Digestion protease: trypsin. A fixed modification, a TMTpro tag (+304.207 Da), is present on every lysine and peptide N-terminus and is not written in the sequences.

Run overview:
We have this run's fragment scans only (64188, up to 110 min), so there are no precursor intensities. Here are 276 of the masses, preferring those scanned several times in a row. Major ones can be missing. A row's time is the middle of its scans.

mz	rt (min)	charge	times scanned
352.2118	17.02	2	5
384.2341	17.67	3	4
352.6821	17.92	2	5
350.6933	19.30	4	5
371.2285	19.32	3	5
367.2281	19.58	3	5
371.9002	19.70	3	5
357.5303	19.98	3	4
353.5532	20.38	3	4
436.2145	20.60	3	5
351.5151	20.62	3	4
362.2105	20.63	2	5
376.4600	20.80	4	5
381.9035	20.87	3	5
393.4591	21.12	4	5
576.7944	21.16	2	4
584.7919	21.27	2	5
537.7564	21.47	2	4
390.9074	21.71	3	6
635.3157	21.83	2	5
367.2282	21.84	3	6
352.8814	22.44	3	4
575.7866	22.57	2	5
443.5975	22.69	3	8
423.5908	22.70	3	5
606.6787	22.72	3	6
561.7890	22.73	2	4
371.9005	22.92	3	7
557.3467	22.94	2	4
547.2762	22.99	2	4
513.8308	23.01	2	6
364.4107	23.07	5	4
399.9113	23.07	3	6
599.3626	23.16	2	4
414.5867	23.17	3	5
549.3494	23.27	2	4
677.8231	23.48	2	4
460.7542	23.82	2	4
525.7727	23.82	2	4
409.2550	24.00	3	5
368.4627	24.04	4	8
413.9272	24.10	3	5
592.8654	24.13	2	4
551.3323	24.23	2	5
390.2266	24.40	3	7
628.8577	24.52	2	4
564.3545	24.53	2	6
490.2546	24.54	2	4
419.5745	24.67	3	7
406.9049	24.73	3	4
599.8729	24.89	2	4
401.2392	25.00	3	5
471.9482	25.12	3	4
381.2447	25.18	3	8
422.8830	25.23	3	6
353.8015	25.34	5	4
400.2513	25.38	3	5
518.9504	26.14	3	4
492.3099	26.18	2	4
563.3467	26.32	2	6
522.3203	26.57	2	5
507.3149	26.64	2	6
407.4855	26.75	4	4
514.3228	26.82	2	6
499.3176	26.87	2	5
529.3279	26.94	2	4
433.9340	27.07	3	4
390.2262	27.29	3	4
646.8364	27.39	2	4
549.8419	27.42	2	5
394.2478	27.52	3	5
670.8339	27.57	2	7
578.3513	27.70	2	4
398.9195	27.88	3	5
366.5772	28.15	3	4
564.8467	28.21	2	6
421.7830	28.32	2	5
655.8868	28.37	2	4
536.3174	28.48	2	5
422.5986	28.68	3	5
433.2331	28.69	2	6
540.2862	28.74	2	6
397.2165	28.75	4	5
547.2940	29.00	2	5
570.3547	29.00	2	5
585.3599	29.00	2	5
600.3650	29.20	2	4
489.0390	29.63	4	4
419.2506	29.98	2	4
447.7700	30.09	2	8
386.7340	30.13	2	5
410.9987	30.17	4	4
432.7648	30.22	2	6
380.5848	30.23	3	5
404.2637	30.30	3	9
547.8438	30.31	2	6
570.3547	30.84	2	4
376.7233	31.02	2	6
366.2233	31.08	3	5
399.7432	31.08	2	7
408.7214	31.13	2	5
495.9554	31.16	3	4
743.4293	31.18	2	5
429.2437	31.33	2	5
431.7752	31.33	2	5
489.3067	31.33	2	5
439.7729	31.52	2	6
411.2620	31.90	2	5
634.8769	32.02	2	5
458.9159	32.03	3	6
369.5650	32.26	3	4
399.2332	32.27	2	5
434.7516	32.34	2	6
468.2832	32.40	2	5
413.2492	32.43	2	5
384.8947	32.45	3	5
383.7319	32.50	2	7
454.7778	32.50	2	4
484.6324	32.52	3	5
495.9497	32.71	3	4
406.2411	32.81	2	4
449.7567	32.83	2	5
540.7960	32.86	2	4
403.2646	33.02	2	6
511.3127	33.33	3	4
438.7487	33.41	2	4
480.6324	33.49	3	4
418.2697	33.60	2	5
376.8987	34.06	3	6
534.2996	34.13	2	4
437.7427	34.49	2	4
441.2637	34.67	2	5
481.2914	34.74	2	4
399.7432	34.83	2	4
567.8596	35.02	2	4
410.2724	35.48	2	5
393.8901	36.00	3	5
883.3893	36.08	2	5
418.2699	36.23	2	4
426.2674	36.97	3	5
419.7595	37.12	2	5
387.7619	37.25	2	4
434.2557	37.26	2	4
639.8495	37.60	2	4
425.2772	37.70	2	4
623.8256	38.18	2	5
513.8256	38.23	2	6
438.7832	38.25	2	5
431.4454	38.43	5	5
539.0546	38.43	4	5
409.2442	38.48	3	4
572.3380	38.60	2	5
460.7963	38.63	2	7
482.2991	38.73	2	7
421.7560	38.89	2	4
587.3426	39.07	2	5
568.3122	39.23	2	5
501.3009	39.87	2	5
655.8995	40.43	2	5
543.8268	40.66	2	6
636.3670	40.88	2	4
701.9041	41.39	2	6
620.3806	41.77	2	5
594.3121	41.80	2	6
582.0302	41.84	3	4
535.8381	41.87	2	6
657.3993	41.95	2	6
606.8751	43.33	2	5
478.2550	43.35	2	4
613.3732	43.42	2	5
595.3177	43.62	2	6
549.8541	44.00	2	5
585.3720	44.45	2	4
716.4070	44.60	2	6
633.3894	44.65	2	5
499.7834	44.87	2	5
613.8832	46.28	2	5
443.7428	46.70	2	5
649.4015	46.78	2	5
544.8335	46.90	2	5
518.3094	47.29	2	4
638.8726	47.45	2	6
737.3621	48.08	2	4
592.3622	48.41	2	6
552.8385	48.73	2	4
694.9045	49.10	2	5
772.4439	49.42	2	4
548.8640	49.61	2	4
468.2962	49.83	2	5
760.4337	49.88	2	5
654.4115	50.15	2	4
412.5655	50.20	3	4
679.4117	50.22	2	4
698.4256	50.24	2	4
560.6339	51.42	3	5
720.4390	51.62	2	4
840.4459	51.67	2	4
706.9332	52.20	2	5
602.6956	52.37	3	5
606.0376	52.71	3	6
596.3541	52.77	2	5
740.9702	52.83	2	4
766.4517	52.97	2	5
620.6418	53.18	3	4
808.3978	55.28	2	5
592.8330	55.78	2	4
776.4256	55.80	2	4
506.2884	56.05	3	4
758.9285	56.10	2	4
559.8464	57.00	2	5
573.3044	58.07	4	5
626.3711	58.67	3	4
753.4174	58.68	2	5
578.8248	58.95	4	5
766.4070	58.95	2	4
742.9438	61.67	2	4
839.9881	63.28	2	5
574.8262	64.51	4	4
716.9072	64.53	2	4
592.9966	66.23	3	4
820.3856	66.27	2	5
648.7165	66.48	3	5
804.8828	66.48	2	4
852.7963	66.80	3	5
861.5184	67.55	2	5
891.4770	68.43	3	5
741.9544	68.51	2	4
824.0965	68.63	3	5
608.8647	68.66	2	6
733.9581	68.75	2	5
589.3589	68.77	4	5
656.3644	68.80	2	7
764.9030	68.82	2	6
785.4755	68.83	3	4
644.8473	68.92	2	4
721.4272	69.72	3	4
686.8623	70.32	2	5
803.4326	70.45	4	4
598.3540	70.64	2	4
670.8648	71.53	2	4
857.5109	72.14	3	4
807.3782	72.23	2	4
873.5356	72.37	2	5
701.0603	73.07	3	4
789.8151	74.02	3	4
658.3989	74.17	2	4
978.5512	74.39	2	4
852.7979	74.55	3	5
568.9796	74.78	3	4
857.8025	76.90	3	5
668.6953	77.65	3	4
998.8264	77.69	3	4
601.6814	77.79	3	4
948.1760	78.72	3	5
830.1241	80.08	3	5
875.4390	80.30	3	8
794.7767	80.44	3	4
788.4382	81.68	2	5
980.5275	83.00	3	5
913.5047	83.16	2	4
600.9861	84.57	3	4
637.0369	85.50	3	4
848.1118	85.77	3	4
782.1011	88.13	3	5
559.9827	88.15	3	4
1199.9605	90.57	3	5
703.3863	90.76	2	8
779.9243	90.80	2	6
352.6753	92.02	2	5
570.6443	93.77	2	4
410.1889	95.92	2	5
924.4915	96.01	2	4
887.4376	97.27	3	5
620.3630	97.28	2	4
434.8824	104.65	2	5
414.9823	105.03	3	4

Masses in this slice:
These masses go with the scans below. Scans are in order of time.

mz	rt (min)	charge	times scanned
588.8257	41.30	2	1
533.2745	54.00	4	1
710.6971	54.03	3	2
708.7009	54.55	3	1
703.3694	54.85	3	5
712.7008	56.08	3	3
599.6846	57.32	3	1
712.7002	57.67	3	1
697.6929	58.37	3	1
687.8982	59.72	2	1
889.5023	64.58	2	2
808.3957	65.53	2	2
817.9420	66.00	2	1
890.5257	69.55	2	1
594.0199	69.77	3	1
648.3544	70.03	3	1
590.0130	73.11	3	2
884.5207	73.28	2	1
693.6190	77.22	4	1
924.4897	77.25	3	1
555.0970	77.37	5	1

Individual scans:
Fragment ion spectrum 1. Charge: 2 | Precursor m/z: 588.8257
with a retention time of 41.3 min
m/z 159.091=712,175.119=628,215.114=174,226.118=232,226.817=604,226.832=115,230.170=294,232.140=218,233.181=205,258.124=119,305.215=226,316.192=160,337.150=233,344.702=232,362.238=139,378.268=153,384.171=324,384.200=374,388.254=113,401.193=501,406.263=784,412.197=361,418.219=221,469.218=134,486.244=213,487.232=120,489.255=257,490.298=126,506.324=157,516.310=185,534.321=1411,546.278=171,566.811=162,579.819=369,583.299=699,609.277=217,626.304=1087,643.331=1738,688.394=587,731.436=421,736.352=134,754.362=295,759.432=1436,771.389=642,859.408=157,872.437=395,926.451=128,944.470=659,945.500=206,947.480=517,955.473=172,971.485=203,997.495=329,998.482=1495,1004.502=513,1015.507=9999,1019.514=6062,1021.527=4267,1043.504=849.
Fragment assignments: 175.119 y1; 232.140 y2; 418.219 y3; 489.255 y4; 546.278 y5; 643.331 y6; 771.389 y7; 406.263 b1; 534.321 b2; 688.394 b4; 759.432 b5; 215.114 y2-NH3; 401.193 y3-NH3; 626.304 y6-NH3; 754.362 y7-NH3; 516.310 b2-H2O; 378.268 a1; 506.324 a2; 731.436 a5; 579.819 precursor-H2O++; 226.118 internal PGA; 412.197 internal PGAW; 469.218 internal PGAWG; 159.091 imm. W; 305.215 intact tag
Proposed sequence: TQPGAWGR
Match confidence: firm
Next best: nothing close

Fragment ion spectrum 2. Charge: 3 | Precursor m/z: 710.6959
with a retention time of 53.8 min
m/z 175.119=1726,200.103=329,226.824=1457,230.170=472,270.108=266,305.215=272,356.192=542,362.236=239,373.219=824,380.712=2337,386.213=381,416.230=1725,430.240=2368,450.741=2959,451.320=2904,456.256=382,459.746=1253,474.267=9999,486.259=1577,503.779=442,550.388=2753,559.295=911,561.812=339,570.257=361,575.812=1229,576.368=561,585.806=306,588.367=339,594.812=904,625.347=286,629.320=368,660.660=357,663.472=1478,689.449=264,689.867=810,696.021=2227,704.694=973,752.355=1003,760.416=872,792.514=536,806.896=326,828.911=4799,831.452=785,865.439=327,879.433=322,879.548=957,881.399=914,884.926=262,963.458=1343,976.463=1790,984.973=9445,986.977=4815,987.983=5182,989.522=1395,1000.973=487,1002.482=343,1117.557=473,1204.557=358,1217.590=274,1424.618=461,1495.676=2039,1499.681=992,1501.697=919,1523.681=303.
Fragment assignments: none
Proposed sequence: not identified

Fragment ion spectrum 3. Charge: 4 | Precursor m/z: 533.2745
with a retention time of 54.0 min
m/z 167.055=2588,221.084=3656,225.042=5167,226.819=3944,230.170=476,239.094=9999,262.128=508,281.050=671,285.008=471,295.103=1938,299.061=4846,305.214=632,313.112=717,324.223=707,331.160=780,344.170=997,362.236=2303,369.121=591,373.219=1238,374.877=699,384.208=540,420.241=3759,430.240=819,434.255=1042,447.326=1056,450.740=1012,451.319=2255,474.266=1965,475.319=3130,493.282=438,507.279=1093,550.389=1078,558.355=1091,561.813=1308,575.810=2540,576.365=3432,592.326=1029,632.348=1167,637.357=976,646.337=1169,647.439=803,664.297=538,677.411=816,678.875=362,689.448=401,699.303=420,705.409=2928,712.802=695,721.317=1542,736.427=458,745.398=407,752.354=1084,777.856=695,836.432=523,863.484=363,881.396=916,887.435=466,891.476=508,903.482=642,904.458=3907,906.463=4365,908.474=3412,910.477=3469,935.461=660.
Fragment assignments: none
Proposed sequence: no peptide assigned

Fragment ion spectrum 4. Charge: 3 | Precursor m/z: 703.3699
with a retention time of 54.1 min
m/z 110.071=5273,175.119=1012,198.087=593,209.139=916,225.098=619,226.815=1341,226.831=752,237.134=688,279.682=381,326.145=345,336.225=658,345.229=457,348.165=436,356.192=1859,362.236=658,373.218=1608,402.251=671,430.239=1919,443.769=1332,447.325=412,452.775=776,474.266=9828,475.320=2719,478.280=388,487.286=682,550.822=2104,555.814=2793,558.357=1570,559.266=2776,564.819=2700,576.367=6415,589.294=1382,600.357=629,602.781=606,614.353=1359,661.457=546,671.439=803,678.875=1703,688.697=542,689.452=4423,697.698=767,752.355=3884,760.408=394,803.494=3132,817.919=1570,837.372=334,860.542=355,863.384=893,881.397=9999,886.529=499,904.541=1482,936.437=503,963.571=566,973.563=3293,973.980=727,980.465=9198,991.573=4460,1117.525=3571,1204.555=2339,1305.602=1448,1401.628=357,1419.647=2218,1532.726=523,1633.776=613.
Fragment assignments: 175.119 y1; 373.218 y3; 474.266 y4; 589.294 y5; 752.355 y6; 881.397 y7; 980.465 y8; 1117.525 y9; 559.266 y9++; 1204.555 y10; 602.781 y10++; 1305.602 y11; 1419.647 y12; 1532.726 y13; 1633.776 y14; 362.236 b1; 475.320 b2; 576.367 b3; 689.452 b4; 803.494 b5; 904.541 b6; 991.573 b7; 564.819 b8++; 614.353 b9++; 678.875 b10++; 760.408 b11++; 817.919 b12++; 356.192 y3-NH3; 863.384 y7-H2O; 1401.628 y12-H2O; 558.357 b3-H2O; 671.439 b4-H2O; 886.529 b6-H2O; 973.563 b7-H2O; 555.814 b8-H2O++; 447.325 a2; 661.457 a4; 697.698 precursor-NH3+++; 209.139 internal HV-CO; 225.098 internal SH; 237.134 internal HV; 326.145 internal TSH; 110.071 imm. H
Proposed sequence: GITINTSHVEYDTPTR
Match confidence: firm
Next best: nothing close

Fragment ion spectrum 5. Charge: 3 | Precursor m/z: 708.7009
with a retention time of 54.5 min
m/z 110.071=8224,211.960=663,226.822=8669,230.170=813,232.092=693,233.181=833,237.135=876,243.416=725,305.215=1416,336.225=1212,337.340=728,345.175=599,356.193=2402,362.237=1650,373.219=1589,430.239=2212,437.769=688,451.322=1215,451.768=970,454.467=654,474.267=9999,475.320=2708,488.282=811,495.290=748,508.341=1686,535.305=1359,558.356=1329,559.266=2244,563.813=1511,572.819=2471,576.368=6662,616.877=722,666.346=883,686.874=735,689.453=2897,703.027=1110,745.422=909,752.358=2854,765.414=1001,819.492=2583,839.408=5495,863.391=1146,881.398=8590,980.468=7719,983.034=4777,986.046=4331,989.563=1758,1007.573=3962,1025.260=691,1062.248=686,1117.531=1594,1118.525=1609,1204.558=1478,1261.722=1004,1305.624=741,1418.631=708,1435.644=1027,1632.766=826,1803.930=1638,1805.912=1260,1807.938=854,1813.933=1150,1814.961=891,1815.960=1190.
Fragment assignments: none
Proposed sequence: unassigned

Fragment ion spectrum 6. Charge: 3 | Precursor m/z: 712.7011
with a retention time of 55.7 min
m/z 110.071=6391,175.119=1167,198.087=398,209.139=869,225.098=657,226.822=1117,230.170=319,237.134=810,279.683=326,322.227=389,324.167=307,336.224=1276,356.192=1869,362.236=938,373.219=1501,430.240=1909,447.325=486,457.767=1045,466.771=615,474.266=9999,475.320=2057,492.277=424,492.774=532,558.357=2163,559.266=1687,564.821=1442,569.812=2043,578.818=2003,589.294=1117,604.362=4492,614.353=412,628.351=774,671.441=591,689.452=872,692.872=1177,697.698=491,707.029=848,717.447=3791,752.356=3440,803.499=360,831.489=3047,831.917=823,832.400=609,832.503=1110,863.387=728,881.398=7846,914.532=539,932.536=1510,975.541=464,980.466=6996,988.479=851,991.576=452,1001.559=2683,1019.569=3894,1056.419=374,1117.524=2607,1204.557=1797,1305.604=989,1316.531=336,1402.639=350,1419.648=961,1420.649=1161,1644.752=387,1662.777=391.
Against scan 4, this peptide measures about 27.99 Da heavier. Shared peaks include scan 4's y6, y7, y8, y9, y9++, y10, y11 and y12. Shifted by that mass: that scan's b3 to 604.362, b4 to 717.447, b5 to 831.489, b6 to 932.536, b7 to 1019.569.
Fragment assignments: 175.119 y1; 373.219 y3; 474.266 y4; 589.294 y5; 752.356 y6; 881.398 y7; 980.466 y8; 1117.524 y9; 559.266 y9++; 1204.557 y10; 1305.604 y11; 1419.648 y12; 362.236 b1; 475.320 b2; 604.362 b3; 717.447 b4; 831.489 b5; 932.536 b6; 1019.569 b7; 578.818 b8++; 628.351 b9++; 692.872 b10++; 831.917 b12++; 356.192 y3-NH3; 863.387 y7-H2O; 1644.752 y14-NH3; 914.532 b6-H2O; 1001.559 b7-H2O; 569.812 b8-H2O++; 447.325 a2; 689.452 a4; 803.499 a5; 991.576 a7; 707.029 precursor-NH3+++; 209.139 internal HV-CO; 225.098 internal SH; 237.134 internal HV; 324.167 internal SHV; 110.071 imm. H; 1420.649 y12 isotope
Proposed sequence: GIT[Formyl]INTSHVEYDTPTR
Match confidence: good
Next best: nothing close

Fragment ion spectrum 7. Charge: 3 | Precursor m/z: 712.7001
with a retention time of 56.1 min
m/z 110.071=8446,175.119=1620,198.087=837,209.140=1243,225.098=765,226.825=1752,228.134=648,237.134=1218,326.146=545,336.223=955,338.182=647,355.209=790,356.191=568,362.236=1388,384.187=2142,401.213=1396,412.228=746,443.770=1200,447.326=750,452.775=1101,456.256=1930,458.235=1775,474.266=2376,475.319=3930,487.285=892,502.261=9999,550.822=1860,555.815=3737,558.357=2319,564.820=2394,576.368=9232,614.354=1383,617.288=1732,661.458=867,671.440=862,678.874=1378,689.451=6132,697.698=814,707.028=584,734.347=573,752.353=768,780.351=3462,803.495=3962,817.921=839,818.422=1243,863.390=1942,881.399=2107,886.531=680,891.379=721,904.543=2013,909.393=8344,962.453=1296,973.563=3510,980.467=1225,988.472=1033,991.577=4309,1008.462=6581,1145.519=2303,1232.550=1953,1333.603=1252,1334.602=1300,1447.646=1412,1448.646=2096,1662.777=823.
Same precursor as scan 6 and at about the same time. A modification may sit on another residue here, which would move the fragments between the two sites. The peaks in common include that scan's b1, b2 and y1.
Fragment assignments: 175.119 y1; 401.213 y3; 502.261 y4; 617.288 y5; 780.351 y6; 909.393 y7; 1008.462 y8; 1145.519 y9; 1232.550 y10; 1333.603 y11; 1447.646 y12; 362.236 b1; 475.319 b2; 576.368 b3; 689.451 b4; 803.495 b5; 904.543 b6; 991.577 b7; 564.820 b8++; 614.354 b9++; 678.874 b10++; 817.921 b12++; 384.187 y3-NH3; 891.379 y7-H2O; 558.357 b3-H2O; 671.440 b4-H2O; 886.531 b6-H2O; 973.563 b7-H2O; 555.815 b8-H2O++; 447.326 a2; 661.458 a4; 707.028 precursor-NH3+++; 209.140 internal HV-CO; 225.098 internal SH; 228.134 internal IN; 237.134 internal HV; 326.146 internal TSH; 110.071 imm. H; 818.422 b12++ isotope; 1334.602 y11 isotope; 1448.646 y12 isotope
Proposed sequence: GITINTSHVEYDTPT[Formyl]R
Match confidence: fair
Next best: GITINTSHVEYDT[Formyl]PTR (speculative)

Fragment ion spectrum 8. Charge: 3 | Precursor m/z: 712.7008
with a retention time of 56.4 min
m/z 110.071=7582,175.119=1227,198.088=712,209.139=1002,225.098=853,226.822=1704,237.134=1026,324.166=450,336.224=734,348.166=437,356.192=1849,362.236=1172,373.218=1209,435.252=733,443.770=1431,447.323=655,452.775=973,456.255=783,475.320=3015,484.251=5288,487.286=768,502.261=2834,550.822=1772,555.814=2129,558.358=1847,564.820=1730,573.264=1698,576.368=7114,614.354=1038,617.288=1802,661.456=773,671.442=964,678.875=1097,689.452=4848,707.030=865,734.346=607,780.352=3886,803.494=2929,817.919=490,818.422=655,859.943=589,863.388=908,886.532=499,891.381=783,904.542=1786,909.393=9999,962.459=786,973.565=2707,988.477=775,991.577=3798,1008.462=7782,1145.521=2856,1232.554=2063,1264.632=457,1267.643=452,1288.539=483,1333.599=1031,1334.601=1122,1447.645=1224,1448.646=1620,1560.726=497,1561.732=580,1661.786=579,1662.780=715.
The same precursor as scan 6. A modification may sit on another residue here, which would move the fragments between the two sites. Recurring here: scan 6's b1, b2, y1 and y3.
Fragment assignments: 175.119 y1; 373.218 y3; 502.261 y4; 617.288 y5; 780.352 y6; 909.393 y7; 1008.462 y8; 1145.521 y9; 573.264 y9++; 1232.554 y10; 1333.599 y11; 1447.645 y12; 1560.726 y13; 1661.786 y14; 362.236 b1; 475.320 b2; 576.368 b3; 689.452 b4; 803.494 b5; 904.542 b6; 991.577 b7; 564.820 b8++; 614.354 b9++; 678.875 b10++; 817.919 b12++; 356.192 y3-NH3; 484.251 y4-H2O; 891.381 y7-H2O; 558.358 b3-H2O; 671.442 b4-H2O; 886.532 b6-H2O; 973.565 b7-H2O; 555.814 b8-H2O++; 447.323 a2; 661.456 a4; 707.030 precursor-NH3+++; 209.139 internal HV-CO; 225.098 internal SH; 237.134 internal HV; 324.166 internal SHV; 110.071 imm. H; 818.422 b12++ isotope; 1334.601 y11 isotope; 1448.646 y12 isotope; 1561.732 y13 isotope; 1662.780 y14 isotope
Proposed sequence: GITINTSHVEYDT[Formyl]PTR
Match confidence: good
Next best: nothing close

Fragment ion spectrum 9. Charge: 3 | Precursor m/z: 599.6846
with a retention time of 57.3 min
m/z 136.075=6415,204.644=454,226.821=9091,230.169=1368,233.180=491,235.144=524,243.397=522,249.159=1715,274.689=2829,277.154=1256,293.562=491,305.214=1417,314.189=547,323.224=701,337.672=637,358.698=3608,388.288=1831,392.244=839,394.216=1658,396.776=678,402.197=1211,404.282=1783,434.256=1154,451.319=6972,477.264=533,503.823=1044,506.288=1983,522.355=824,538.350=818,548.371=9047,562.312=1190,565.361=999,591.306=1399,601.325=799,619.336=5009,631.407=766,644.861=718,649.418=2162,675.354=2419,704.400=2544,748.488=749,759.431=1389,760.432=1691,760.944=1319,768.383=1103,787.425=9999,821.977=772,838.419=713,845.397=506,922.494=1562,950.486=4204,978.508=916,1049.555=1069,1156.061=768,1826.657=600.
Fragment assignments: 451.319 y1; 548.371 y2; 274.689 y2++; 649.418 y3; 748.488 y4; 434.256 b1; 562.312 b2; 619.336 b3; 787.425 b5; 950.486 b6; 1049.555 b7; 631.407 y3-H2O; 601.325 b3-H2O; 759.431 a5; 922.494 a6; 136.075 imm. Y; 305.214 intact tag
Proposed sequence: EQGPAYVVTPK
Match confidence: firm
Next best: nothing close

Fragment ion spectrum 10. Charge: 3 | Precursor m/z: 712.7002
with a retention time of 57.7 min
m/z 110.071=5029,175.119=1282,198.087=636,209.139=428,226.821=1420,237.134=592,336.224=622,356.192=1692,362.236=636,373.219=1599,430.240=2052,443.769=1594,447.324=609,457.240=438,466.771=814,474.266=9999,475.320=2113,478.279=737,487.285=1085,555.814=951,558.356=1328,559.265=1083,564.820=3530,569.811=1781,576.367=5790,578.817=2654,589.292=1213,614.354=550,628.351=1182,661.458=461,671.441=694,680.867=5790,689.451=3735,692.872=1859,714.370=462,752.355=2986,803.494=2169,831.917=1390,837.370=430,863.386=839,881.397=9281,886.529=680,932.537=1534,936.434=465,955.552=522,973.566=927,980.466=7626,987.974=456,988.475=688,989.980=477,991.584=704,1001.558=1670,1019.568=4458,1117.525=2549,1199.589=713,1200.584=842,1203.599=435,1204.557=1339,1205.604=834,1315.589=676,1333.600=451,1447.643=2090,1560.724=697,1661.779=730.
The same precursor as scan 8. A modification may sit on another residue here, which would move the fragments between the two sites. Shared peaks include that scan's b4, b5, y1, y3, y11, y12, y13 and y14.
Fragment assignments: 175.119 y1; 373.219 y3; 474.266 y4; 589.292 y5; 752.355 y6; 881.397 y7; 980.466 y8; 1117.525 y9; 559.265 y9++; 1204.557 y10; 1333.600 y11; 1447.643 y12; 1560.724 y13; 1661.779 y14; 362.236 b1; 475.320 b2; 576.367 b3; 689.451 b4; 803.494 b5; 932.537 b6; 1019.568 b7; 578.817 b8++; 628.351 b9++; 692.872 b10++; 831.917 b12++; 356.192 y3-NH3; 457.240 y4-NH3; 863.386 y7-H2O; 1315.589 y11-H2O; 558.356 b3-H2O; 671.441 b4-H2O; 1001.558 b7-H2O; 569.811 b8-H2O++; 447.324 a2; 661.458 a4; 209.139 internal HV-CO; 237.134 internal HV; 110.071 imm. H
Proposed sequence: GITINT[Formyl]SHVEYDTPTR
Match confidence: good
Next best: nothing close

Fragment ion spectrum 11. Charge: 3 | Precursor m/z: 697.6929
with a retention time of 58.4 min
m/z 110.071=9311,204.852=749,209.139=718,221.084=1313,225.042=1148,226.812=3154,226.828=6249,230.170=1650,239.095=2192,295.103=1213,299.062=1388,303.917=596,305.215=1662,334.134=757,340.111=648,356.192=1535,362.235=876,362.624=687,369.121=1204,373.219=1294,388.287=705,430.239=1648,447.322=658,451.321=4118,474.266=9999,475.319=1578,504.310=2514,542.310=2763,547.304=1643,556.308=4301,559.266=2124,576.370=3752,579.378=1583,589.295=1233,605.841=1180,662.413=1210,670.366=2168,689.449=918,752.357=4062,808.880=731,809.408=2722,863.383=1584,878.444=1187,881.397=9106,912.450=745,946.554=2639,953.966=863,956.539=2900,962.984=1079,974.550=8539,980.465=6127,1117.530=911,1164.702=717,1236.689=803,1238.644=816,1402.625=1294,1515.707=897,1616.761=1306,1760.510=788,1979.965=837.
Compared with scan 4, this peptide measures about 17.03 Da lighter. The peaks in common include that scan's y3, y4, y5, y6, y7, y8, y9 and y9++. Moved by the same mass, divided by the ion's charge: that scan's b7 to 974.550, b8++ to 556.308, b9++ to 605.841, b10++ to 670.366, b12++ to 809.408.
Fragment assignments: 373.219 y3; 474.266 y4; 589.295 y5; 752.357 y6; 881.397 y7; 980.465 y8; 1117.530 y9; 559.266 y9++; 1402.625 y12; 1515.707 y13; 1616.761 y14; 808.880 y14++; 362.235 b1; 475.319 b2; 576.370 b3; 689.449 b4; 974.550 b7; 556.308 b8++; 605.841 b9++; 670.366 b10++; 809.408 b12++; 356.192 y3-NH3; 863.383 y7-H2O; 956.539 b7-H2O; 547.304 b8-H2O++; 447.322 a2; 946.554 a7; 110.071 imm. H; 305.215 intact tag
Proposed sequence: GITIN[Ammonia-loss]TSHVEYDTPTR
Match confidence: fair
Next best: nothing close

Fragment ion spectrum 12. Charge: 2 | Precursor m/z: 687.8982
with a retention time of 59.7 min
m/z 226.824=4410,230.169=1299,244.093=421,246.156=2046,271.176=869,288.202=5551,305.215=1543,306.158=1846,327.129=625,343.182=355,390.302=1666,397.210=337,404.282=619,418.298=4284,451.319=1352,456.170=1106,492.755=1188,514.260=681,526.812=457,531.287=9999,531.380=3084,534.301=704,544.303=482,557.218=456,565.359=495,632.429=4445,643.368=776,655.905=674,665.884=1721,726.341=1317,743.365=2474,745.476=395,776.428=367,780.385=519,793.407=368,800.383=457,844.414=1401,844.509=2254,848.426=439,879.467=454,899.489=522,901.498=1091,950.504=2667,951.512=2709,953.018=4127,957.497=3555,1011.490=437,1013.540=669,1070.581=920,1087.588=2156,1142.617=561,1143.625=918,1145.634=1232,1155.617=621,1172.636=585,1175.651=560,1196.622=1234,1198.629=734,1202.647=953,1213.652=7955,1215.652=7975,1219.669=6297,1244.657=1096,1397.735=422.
Fragment assignments: 288.202 y2; 531.287 y4; 743.365 y6; 844.414 y7; 957.497 y8; 418.298 b1; 531.380 b2; 632.429 b3; 844.509 b5; 1087.588 b7; 271.176 y2-NH3; 514.260 y4-NH3; 726.341 y6-NH3; 390.302 a1; 327.129 internal PDN; 456.170 internal PDNE; 305.215 intact tag
Proposed sequence: LITPDNEIR
Match confidence: firm
Next best: nothing close

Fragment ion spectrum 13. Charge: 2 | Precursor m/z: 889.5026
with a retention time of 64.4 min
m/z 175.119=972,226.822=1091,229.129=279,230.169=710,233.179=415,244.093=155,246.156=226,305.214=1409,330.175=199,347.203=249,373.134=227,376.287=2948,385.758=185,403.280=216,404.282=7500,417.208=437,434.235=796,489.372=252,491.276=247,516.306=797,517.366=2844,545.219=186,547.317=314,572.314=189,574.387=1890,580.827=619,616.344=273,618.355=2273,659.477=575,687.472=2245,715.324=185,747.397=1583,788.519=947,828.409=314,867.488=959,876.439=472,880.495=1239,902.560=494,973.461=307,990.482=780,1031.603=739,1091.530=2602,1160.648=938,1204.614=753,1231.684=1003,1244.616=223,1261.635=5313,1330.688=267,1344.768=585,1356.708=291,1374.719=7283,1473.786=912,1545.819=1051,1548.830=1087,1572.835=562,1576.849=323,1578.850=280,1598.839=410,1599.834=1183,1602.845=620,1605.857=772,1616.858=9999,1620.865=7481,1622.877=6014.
Fragment assignments: 175.119 y1; 246.156 y2; 347.203 y3; 434.235 y4; 547.317 y5; 618.355 y6; 747.397 y7; 876.439 y8; 990.482 y9; 1091.530 y10; 1204.614 y11; 1261.635 y12; 1374.719 y13; 404.282 b1; 517.366 b2; 574.387 b3; 687.472 b4; 788.519 b5; 902.560 b6; 1031.603 b7; 1160.648 b8; 1231.684 b9; 1344.768 b10; 229.129 y2-NH3; 330.175 y3-NH3; 417.208 y4-NH3; 973.461 y9-NH3; 1244.616 y12-NH3; 1356.708 y13-H2O; 376.287 a1; 489.372 a2; 659.477 a4; 880.495 precursor-H2O++; 244.093 internal NE; 373.134 internal NEE; 305.214 intact tag
Proposed sequence: VIGITNEEAISTAR
Match confidence: firm
Next best: nothing close

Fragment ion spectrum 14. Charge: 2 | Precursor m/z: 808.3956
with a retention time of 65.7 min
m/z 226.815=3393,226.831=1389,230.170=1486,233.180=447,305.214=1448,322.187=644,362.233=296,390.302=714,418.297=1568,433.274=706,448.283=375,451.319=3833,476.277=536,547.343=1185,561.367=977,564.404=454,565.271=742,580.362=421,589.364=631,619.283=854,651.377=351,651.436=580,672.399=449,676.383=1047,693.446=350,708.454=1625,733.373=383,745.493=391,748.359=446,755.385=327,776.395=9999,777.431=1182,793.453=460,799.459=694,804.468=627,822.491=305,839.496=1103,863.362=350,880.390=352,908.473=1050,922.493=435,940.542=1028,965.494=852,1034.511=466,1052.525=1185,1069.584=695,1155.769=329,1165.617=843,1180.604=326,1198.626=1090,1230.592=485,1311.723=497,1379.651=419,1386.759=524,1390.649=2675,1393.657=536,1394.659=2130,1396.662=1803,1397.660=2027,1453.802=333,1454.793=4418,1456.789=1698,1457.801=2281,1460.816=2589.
Fragment assignments: 322.187 y2; 565.271 y4; 880.390 y6; 362.233 b1; 476.277 b2; 589.364 b3; 863.362 y6-NH3; 672.399 b4-CH4SO; 448.283 a2; 561.367 a3; 776.395 precursor-CH4SO++; 305.214 intact tag
Proposed sequence: GNIM[Oxidation]WENEFR
Match confidence: good
Next best: nothing close
Likely also present: IEETMGSIK (2+), giving 451.319 y1; 547.343 b2; 564.404 y2; 651.436 y3; 676.383 b3; 708.454 y4; 777.431 b4; 839.496 y5; 908.473 b5; 940.542 y6; 965.494 b6; 1052.525 b7; 1069.584 y7; 1198.626 y8

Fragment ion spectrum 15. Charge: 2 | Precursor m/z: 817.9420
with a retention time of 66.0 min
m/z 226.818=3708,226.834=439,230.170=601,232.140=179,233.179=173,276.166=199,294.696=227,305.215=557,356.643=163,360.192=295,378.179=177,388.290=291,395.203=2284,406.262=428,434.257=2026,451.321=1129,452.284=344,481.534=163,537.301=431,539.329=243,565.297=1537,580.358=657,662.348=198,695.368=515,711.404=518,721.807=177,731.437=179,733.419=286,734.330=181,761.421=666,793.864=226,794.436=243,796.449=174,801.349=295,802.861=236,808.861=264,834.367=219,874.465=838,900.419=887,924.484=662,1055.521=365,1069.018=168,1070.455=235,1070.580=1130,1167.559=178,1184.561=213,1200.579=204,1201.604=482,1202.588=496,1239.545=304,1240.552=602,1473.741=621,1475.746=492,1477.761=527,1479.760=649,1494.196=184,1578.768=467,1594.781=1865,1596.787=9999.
Fragment assignments: 451.321 y1; 580.358 y2; 711.404 y3; 874.465 y4; 1070.580 y6; 434.257 b1; 565.297 b2; 662.348 b3; 761.421 b4; 924.484 b5; 1055.521 b6; 1184.561 b7; 406.262 a1; 537.301 a2; 733.419 a4; 360.192 internal PVY; 305.215 intact tag
Proposed sequence: EMPVYMEK
Match confidence: firm
Next best: nothing close

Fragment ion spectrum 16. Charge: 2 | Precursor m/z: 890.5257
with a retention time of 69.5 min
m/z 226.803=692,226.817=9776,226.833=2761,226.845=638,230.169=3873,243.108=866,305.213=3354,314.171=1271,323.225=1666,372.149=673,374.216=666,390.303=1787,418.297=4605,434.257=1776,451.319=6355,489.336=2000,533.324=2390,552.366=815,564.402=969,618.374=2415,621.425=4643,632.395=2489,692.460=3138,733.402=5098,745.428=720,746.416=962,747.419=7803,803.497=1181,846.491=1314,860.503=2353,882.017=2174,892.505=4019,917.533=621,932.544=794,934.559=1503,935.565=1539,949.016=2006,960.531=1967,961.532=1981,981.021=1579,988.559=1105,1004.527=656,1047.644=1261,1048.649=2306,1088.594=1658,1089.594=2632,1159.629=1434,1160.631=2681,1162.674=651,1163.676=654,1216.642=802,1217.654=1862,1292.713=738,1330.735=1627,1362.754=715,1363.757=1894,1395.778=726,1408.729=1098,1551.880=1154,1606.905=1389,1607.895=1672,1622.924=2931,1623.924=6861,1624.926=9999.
Fragment assignments: 451.319 y1; 564.402 y2; 621.425 y3; 692.460 y4; 934.559 y6; 1047.644 y7; 1162.674 y8; 1362.754 y10; 418.297 b1; 489.336 b2; 618.374 b3; 733.402 b4; 846.491 b5; 960.531 b6; 1088.594 b7; 1159.629 b8; 1216.642 b9; 803.497 y5-NH3; 917.533 y6-NH3; 390.303 a1; 882.017 precursor-NH3++; 305.213 intact tag; 935.565 y6 isotope; 961.532 b6 isotope; 1163.676 y8 isotope
Proposed sequence: LAEDLNQAGLK
Match confidence: firm
Next best: nothing close

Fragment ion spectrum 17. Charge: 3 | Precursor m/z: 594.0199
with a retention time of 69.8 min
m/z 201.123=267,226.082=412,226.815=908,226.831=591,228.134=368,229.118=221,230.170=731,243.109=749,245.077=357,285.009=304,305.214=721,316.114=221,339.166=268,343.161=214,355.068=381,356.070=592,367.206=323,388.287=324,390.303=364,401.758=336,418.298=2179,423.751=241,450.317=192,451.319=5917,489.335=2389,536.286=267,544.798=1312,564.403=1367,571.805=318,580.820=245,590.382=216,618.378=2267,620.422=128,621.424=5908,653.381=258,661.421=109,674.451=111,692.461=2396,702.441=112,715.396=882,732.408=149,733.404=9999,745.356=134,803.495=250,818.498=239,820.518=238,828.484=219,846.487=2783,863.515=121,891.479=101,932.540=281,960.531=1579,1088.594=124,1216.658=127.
Same neutral mass as scan 16, at another charge and at about the same time. The peaks in common include scan 16's b5, b6, b7, b9, y1, y2, y3 and y4.
Fragment assignments: 451.319 y1; 564.403 y2; 621.424 y3; 692.461 y4; 820.518 y5; 418.298 b1; 489.335 b2; 618.378 b3; 733.404 b4; 846.487 b5; 960.531 b6; 1088.594 b7; 1216.658 b9; 674.451 y4-H2O; 803.495 y5-NH3; 715.396 b4-H2O; 828.484 b5-H2O; 390.303 a1; 590.382 a3; 818.498 a5; 932.540 a6; 201.123 internal DL-CO; 228.134 internal LN; 229.118 internal DL; 243.109 internal NQ; 245.077 internal ED; 316.114 internal AED; 343.161 internal DLN; 305.214 intact tag
Proposed sequence: LAEDLNQAGLK
Match confidence: firm
Next best: nothing close

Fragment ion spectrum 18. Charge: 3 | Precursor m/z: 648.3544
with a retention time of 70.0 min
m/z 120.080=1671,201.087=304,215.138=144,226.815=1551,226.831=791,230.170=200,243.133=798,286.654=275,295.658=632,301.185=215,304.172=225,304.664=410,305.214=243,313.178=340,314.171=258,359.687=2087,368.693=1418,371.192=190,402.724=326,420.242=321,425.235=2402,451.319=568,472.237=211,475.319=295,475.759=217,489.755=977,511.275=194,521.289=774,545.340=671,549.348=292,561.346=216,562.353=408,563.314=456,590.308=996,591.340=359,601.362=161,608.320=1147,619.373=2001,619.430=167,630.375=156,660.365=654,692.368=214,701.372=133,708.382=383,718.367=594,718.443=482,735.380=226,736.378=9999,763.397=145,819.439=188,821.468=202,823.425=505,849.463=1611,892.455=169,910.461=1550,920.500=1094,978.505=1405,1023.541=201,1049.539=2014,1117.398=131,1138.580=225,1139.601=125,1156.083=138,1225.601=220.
Fragment assignments: 545.340 y5; 660.365 y6; 823.425 y7; 910.461 y8; 1023.541 y9; 1138.580 y10; 1225.601 y11; 475.319 b2; 562.353 b3; 619.373 b4; 718.443 b5; 920.500 b7; 892.455 y8-H2O; 601.362 b4-H2O; 305.214 intact tag
Proposed sequence: GLSGVSDISYDTVVAR
Match confidence: firm
Next best: nothing close

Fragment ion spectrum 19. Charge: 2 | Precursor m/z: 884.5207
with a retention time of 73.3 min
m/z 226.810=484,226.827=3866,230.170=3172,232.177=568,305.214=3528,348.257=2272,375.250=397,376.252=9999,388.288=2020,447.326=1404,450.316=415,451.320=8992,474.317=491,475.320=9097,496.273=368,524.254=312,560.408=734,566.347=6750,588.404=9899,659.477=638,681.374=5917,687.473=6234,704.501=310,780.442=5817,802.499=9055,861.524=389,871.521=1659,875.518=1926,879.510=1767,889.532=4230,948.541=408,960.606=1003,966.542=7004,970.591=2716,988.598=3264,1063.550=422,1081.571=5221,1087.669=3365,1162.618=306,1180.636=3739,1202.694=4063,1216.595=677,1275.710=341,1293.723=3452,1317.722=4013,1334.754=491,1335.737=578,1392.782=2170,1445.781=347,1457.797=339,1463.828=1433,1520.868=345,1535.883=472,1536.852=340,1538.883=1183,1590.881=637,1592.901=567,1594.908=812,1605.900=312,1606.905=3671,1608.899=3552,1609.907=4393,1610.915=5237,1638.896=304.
Fragment assignments: 451.320 y1; 566.347 y2; 681.374 y3; 780.442 y4; 879.510 y5; 966.542 y6; 1081.571 y7; 1180.636 y8; 1293.723 y9; 1392.782 y10; 376.252 b1; 475.320 b2; 588.404 b3; 687.473 b4; 802.499 b5; 889.532 b6; 988.598 b7; 1087.669 b8; 1202.694 b9; 1317.722 b10; 948.541 y6-H2O; 1063.550 y7-H2O; 1162.618 y8-H2O; 1275.710 y9-H2O; 871.521 b6-H2O; 970.591 b7-H2O; 348.257 a1; 447.326 a2; 560.408 a3; 659.477 a4; 960.606 a7; 875.518 precursor-H2O++; 305.214 intact tag
Proposed sequence: AVLVDSVVDDK
Match confidence: firm
Next best: nothing close

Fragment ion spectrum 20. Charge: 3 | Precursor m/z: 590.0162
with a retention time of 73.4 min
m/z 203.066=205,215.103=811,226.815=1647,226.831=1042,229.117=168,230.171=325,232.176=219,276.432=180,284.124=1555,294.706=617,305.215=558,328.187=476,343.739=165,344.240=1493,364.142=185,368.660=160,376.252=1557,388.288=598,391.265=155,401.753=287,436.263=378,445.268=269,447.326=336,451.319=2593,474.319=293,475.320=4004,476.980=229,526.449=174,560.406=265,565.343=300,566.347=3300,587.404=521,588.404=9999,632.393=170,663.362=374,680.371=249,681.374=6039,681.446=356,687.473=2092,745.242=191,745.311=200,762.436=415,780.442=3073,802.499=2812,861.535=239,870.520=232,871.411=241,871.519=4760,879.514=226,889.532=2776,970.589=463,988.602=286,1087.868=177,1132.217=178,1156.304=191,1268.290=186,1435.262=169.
The same neutral mass as scan 19, at another charge and at about the same time. The peaks in common include that scan's b5, b6, b7, y1, y2, y3, y4 and y5.
Fragment assignments: 451.319 y1; 566.347 y2; 681.374 y3; 780.442 y4; 879.514 y5; 376.252 b1; 475.320 b2; 588.404 b3; 687.473 b4; 802.499 b5; 889.532 b6; 988.602 b7; 663.362 y3-H2O; 762.436 y4-H2O; 871.519 b6-H2O; 970.589 b7-H2O; 447.326 a2; 560.406 a3; 861.535 a6; 203.066 internal DS; 215.103 internal VD; 328.187 internal LVD; 305.215 intact tag
Proposed sequence: AVLVDSVVDDK
Match confidence: firm
Next best: nothing close

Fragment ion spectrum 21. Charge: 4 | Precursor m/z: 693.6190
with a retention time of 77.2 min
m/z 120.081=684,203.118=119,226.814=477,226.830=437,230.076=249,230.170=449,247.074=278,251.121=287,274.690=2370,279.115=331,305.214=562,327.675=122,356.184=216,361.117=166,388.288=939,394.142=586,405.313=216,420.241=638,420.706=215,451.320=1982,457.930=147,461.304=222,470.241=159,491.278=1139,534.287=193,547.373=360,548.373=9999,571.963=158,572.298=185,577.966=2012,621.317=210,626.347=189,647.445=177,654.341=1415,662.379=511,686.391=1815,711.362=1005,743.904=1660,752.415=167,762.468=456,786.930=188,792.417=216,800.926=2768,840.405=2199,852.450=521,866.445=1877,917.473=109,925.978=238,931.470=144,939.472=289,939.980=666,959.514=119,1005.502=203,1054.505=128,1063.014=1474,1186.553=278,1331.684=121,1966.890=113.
Fragment assignments: 451.320 y1; 548.373 y2; 274.690 y2++; 647.445 y3; 762.468 y4; 420.241 b1; 491.278 b2; 654.341 b3; 711.362 b4; 840.405 b5; 939.472 b6; 686.391 b7++; 743.904 b8++; 800.926 b9++; 866.445 b10++; 939.980 b11++; 1005.502 b12++; 1063.014 b13++; 792.417 b9-NH3++; 931.470 b11-NH3++; 1054.505 b13-NH3++; 626.347 a3; 230.076 internal DN; 247.074 internal MD; 251.121 internal MF-CO; 279.115 internal MF; 361.117 internal DNM; 394.142 internal FMD; 662.379 internal KDN; 120.081 imm. F; 305.214 intact tag
Proposed sequence: DAYGEVKDNMFMDVPK
Match confidence: firm
Next best: nothing close

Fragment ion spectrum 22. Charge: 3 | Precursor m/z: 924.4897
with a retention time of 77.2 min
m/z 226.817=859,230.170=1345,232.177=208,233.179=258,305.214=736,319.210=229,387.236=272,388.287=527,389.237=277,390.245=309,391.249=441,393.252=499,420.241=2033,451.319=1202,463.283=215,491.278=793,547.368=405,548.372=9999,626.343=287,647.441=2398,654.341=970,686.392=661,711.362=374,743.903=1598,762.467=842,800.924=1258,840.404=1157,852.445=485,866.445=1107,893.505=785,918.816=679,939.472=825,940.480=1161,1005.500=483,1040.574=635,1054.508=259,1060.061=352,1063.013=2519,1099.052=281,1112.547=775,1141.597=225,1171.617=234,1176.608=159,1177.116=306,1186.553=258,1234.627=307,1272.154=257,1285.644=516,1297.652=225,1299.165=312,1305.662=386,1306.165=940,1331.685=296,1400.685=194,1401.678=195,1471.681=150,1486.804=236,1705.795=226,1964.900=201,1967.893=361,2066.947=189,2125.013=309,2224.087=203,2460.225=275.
The same neutral mass as scan 21, at another charge and at about the same time. Recurring here: that scan's b9++, b10++, b12++, b13++, y1, y2, y3 and y4.
Fragment assignments: 451.319 y1; 548.372 y2; 647.441 y3; 762.467 y4; 893.505 y5; 1040.574 y6; 1171.617 y7; 1400.685 y9; 1176.608 y15++; 420.241 b1; 491.278 b2; 654.341 b3; 711.362 b4; 840.404 b5; 939.472 b6; 686.392 b7++; 1486.804 b8; 743.903 b8++; 800.924 b9++; 866.445 b10++; 1005.500 b12++; 2125.013 b13; 1063.013 b13++; 2224.087 b14; 1112.547 b14++; 1054.508 b13-NH3++; 463.283 a2; 626.343 a3; 918.816 precursor-NH3+++; 305.214 intact tag; 1177.116 y15++ isotope; 1401.678 y9 isotope
Proposed sequence: DAYGEVKDNMFMDVPK
Match confidence: firm
Next best: nothing close

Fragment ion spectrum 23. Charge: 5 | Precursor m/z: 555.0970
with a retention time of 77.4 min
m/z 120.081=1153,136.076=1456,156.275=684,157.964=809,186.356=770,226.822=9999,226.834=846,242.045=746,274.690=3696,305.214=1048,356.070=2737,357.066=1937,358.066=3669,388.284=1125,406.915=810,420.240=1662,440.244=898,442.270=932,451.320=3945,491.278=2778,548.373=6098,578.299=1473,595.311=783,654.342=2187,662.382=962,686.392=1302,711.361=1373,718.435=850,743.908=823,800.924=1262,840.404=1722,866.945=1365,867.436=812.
Same neutral mass as scan 22, in a different charge state and at about the same time. Shared peaks include that scan's b3, b4, b5, b7++, b8++, b9++, y1 and y2.
Fragment assignments: 451.320 y1; 548.373 y2; 274.690 y2++; 420.240 b1; 491.278 b2; 654.342 b3; 711.361 b4; 840.404 b5; 686.392 b7++; 743.908 b8++; 800.924 b9++; 662.382 internal KDN; 120.081 imm. F; 136.076 imm. Y; 305.214 intact tag
Proposed sequence: DAYGEVKDNMFMDVPK
Match confidence: firm
Next best: nothing close

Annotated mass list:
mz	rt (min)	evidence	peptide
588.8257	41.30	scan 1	TQPGAWGR
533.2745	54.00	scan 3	unknown
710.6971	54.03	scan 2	unknown
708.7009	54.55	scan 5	unknown
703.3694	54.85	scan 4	GITINTSHVEYDTPTR
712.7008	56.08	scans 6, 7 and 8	GITINTSHVEYDT[Formyl]PTR
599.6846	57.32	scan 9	EQGPAYVVTPK
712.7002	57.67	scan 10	GITINT[Formyl]SHVEYDTPTR
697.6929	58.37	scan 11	GITIN[Ammonia-loss]TSHVEYDTPTR (uncertain)
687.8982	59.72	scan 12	LITPDNEIR
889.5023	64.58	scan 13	VIGITNEEAISTAR
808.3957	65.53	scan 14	GNIM[Oxidation]WENEFR
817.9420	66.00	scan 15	EMPVYMEK
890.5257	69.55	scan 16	LAEDLNQAGLK
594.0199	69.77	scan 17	LAEDLNQAGLK
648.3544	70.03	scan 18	GLSGVSDISYDTVVAR
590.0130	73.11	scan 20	AVLVDSVVDDK
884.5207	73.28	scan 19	AVLVDSVVDDK
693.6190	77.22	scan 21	DAYGEVKDNMFMDVPK
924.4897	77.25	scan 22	DAYGEVKDNMFMDVPK
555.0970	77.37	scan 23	DAYGEVKDNMFMDVPK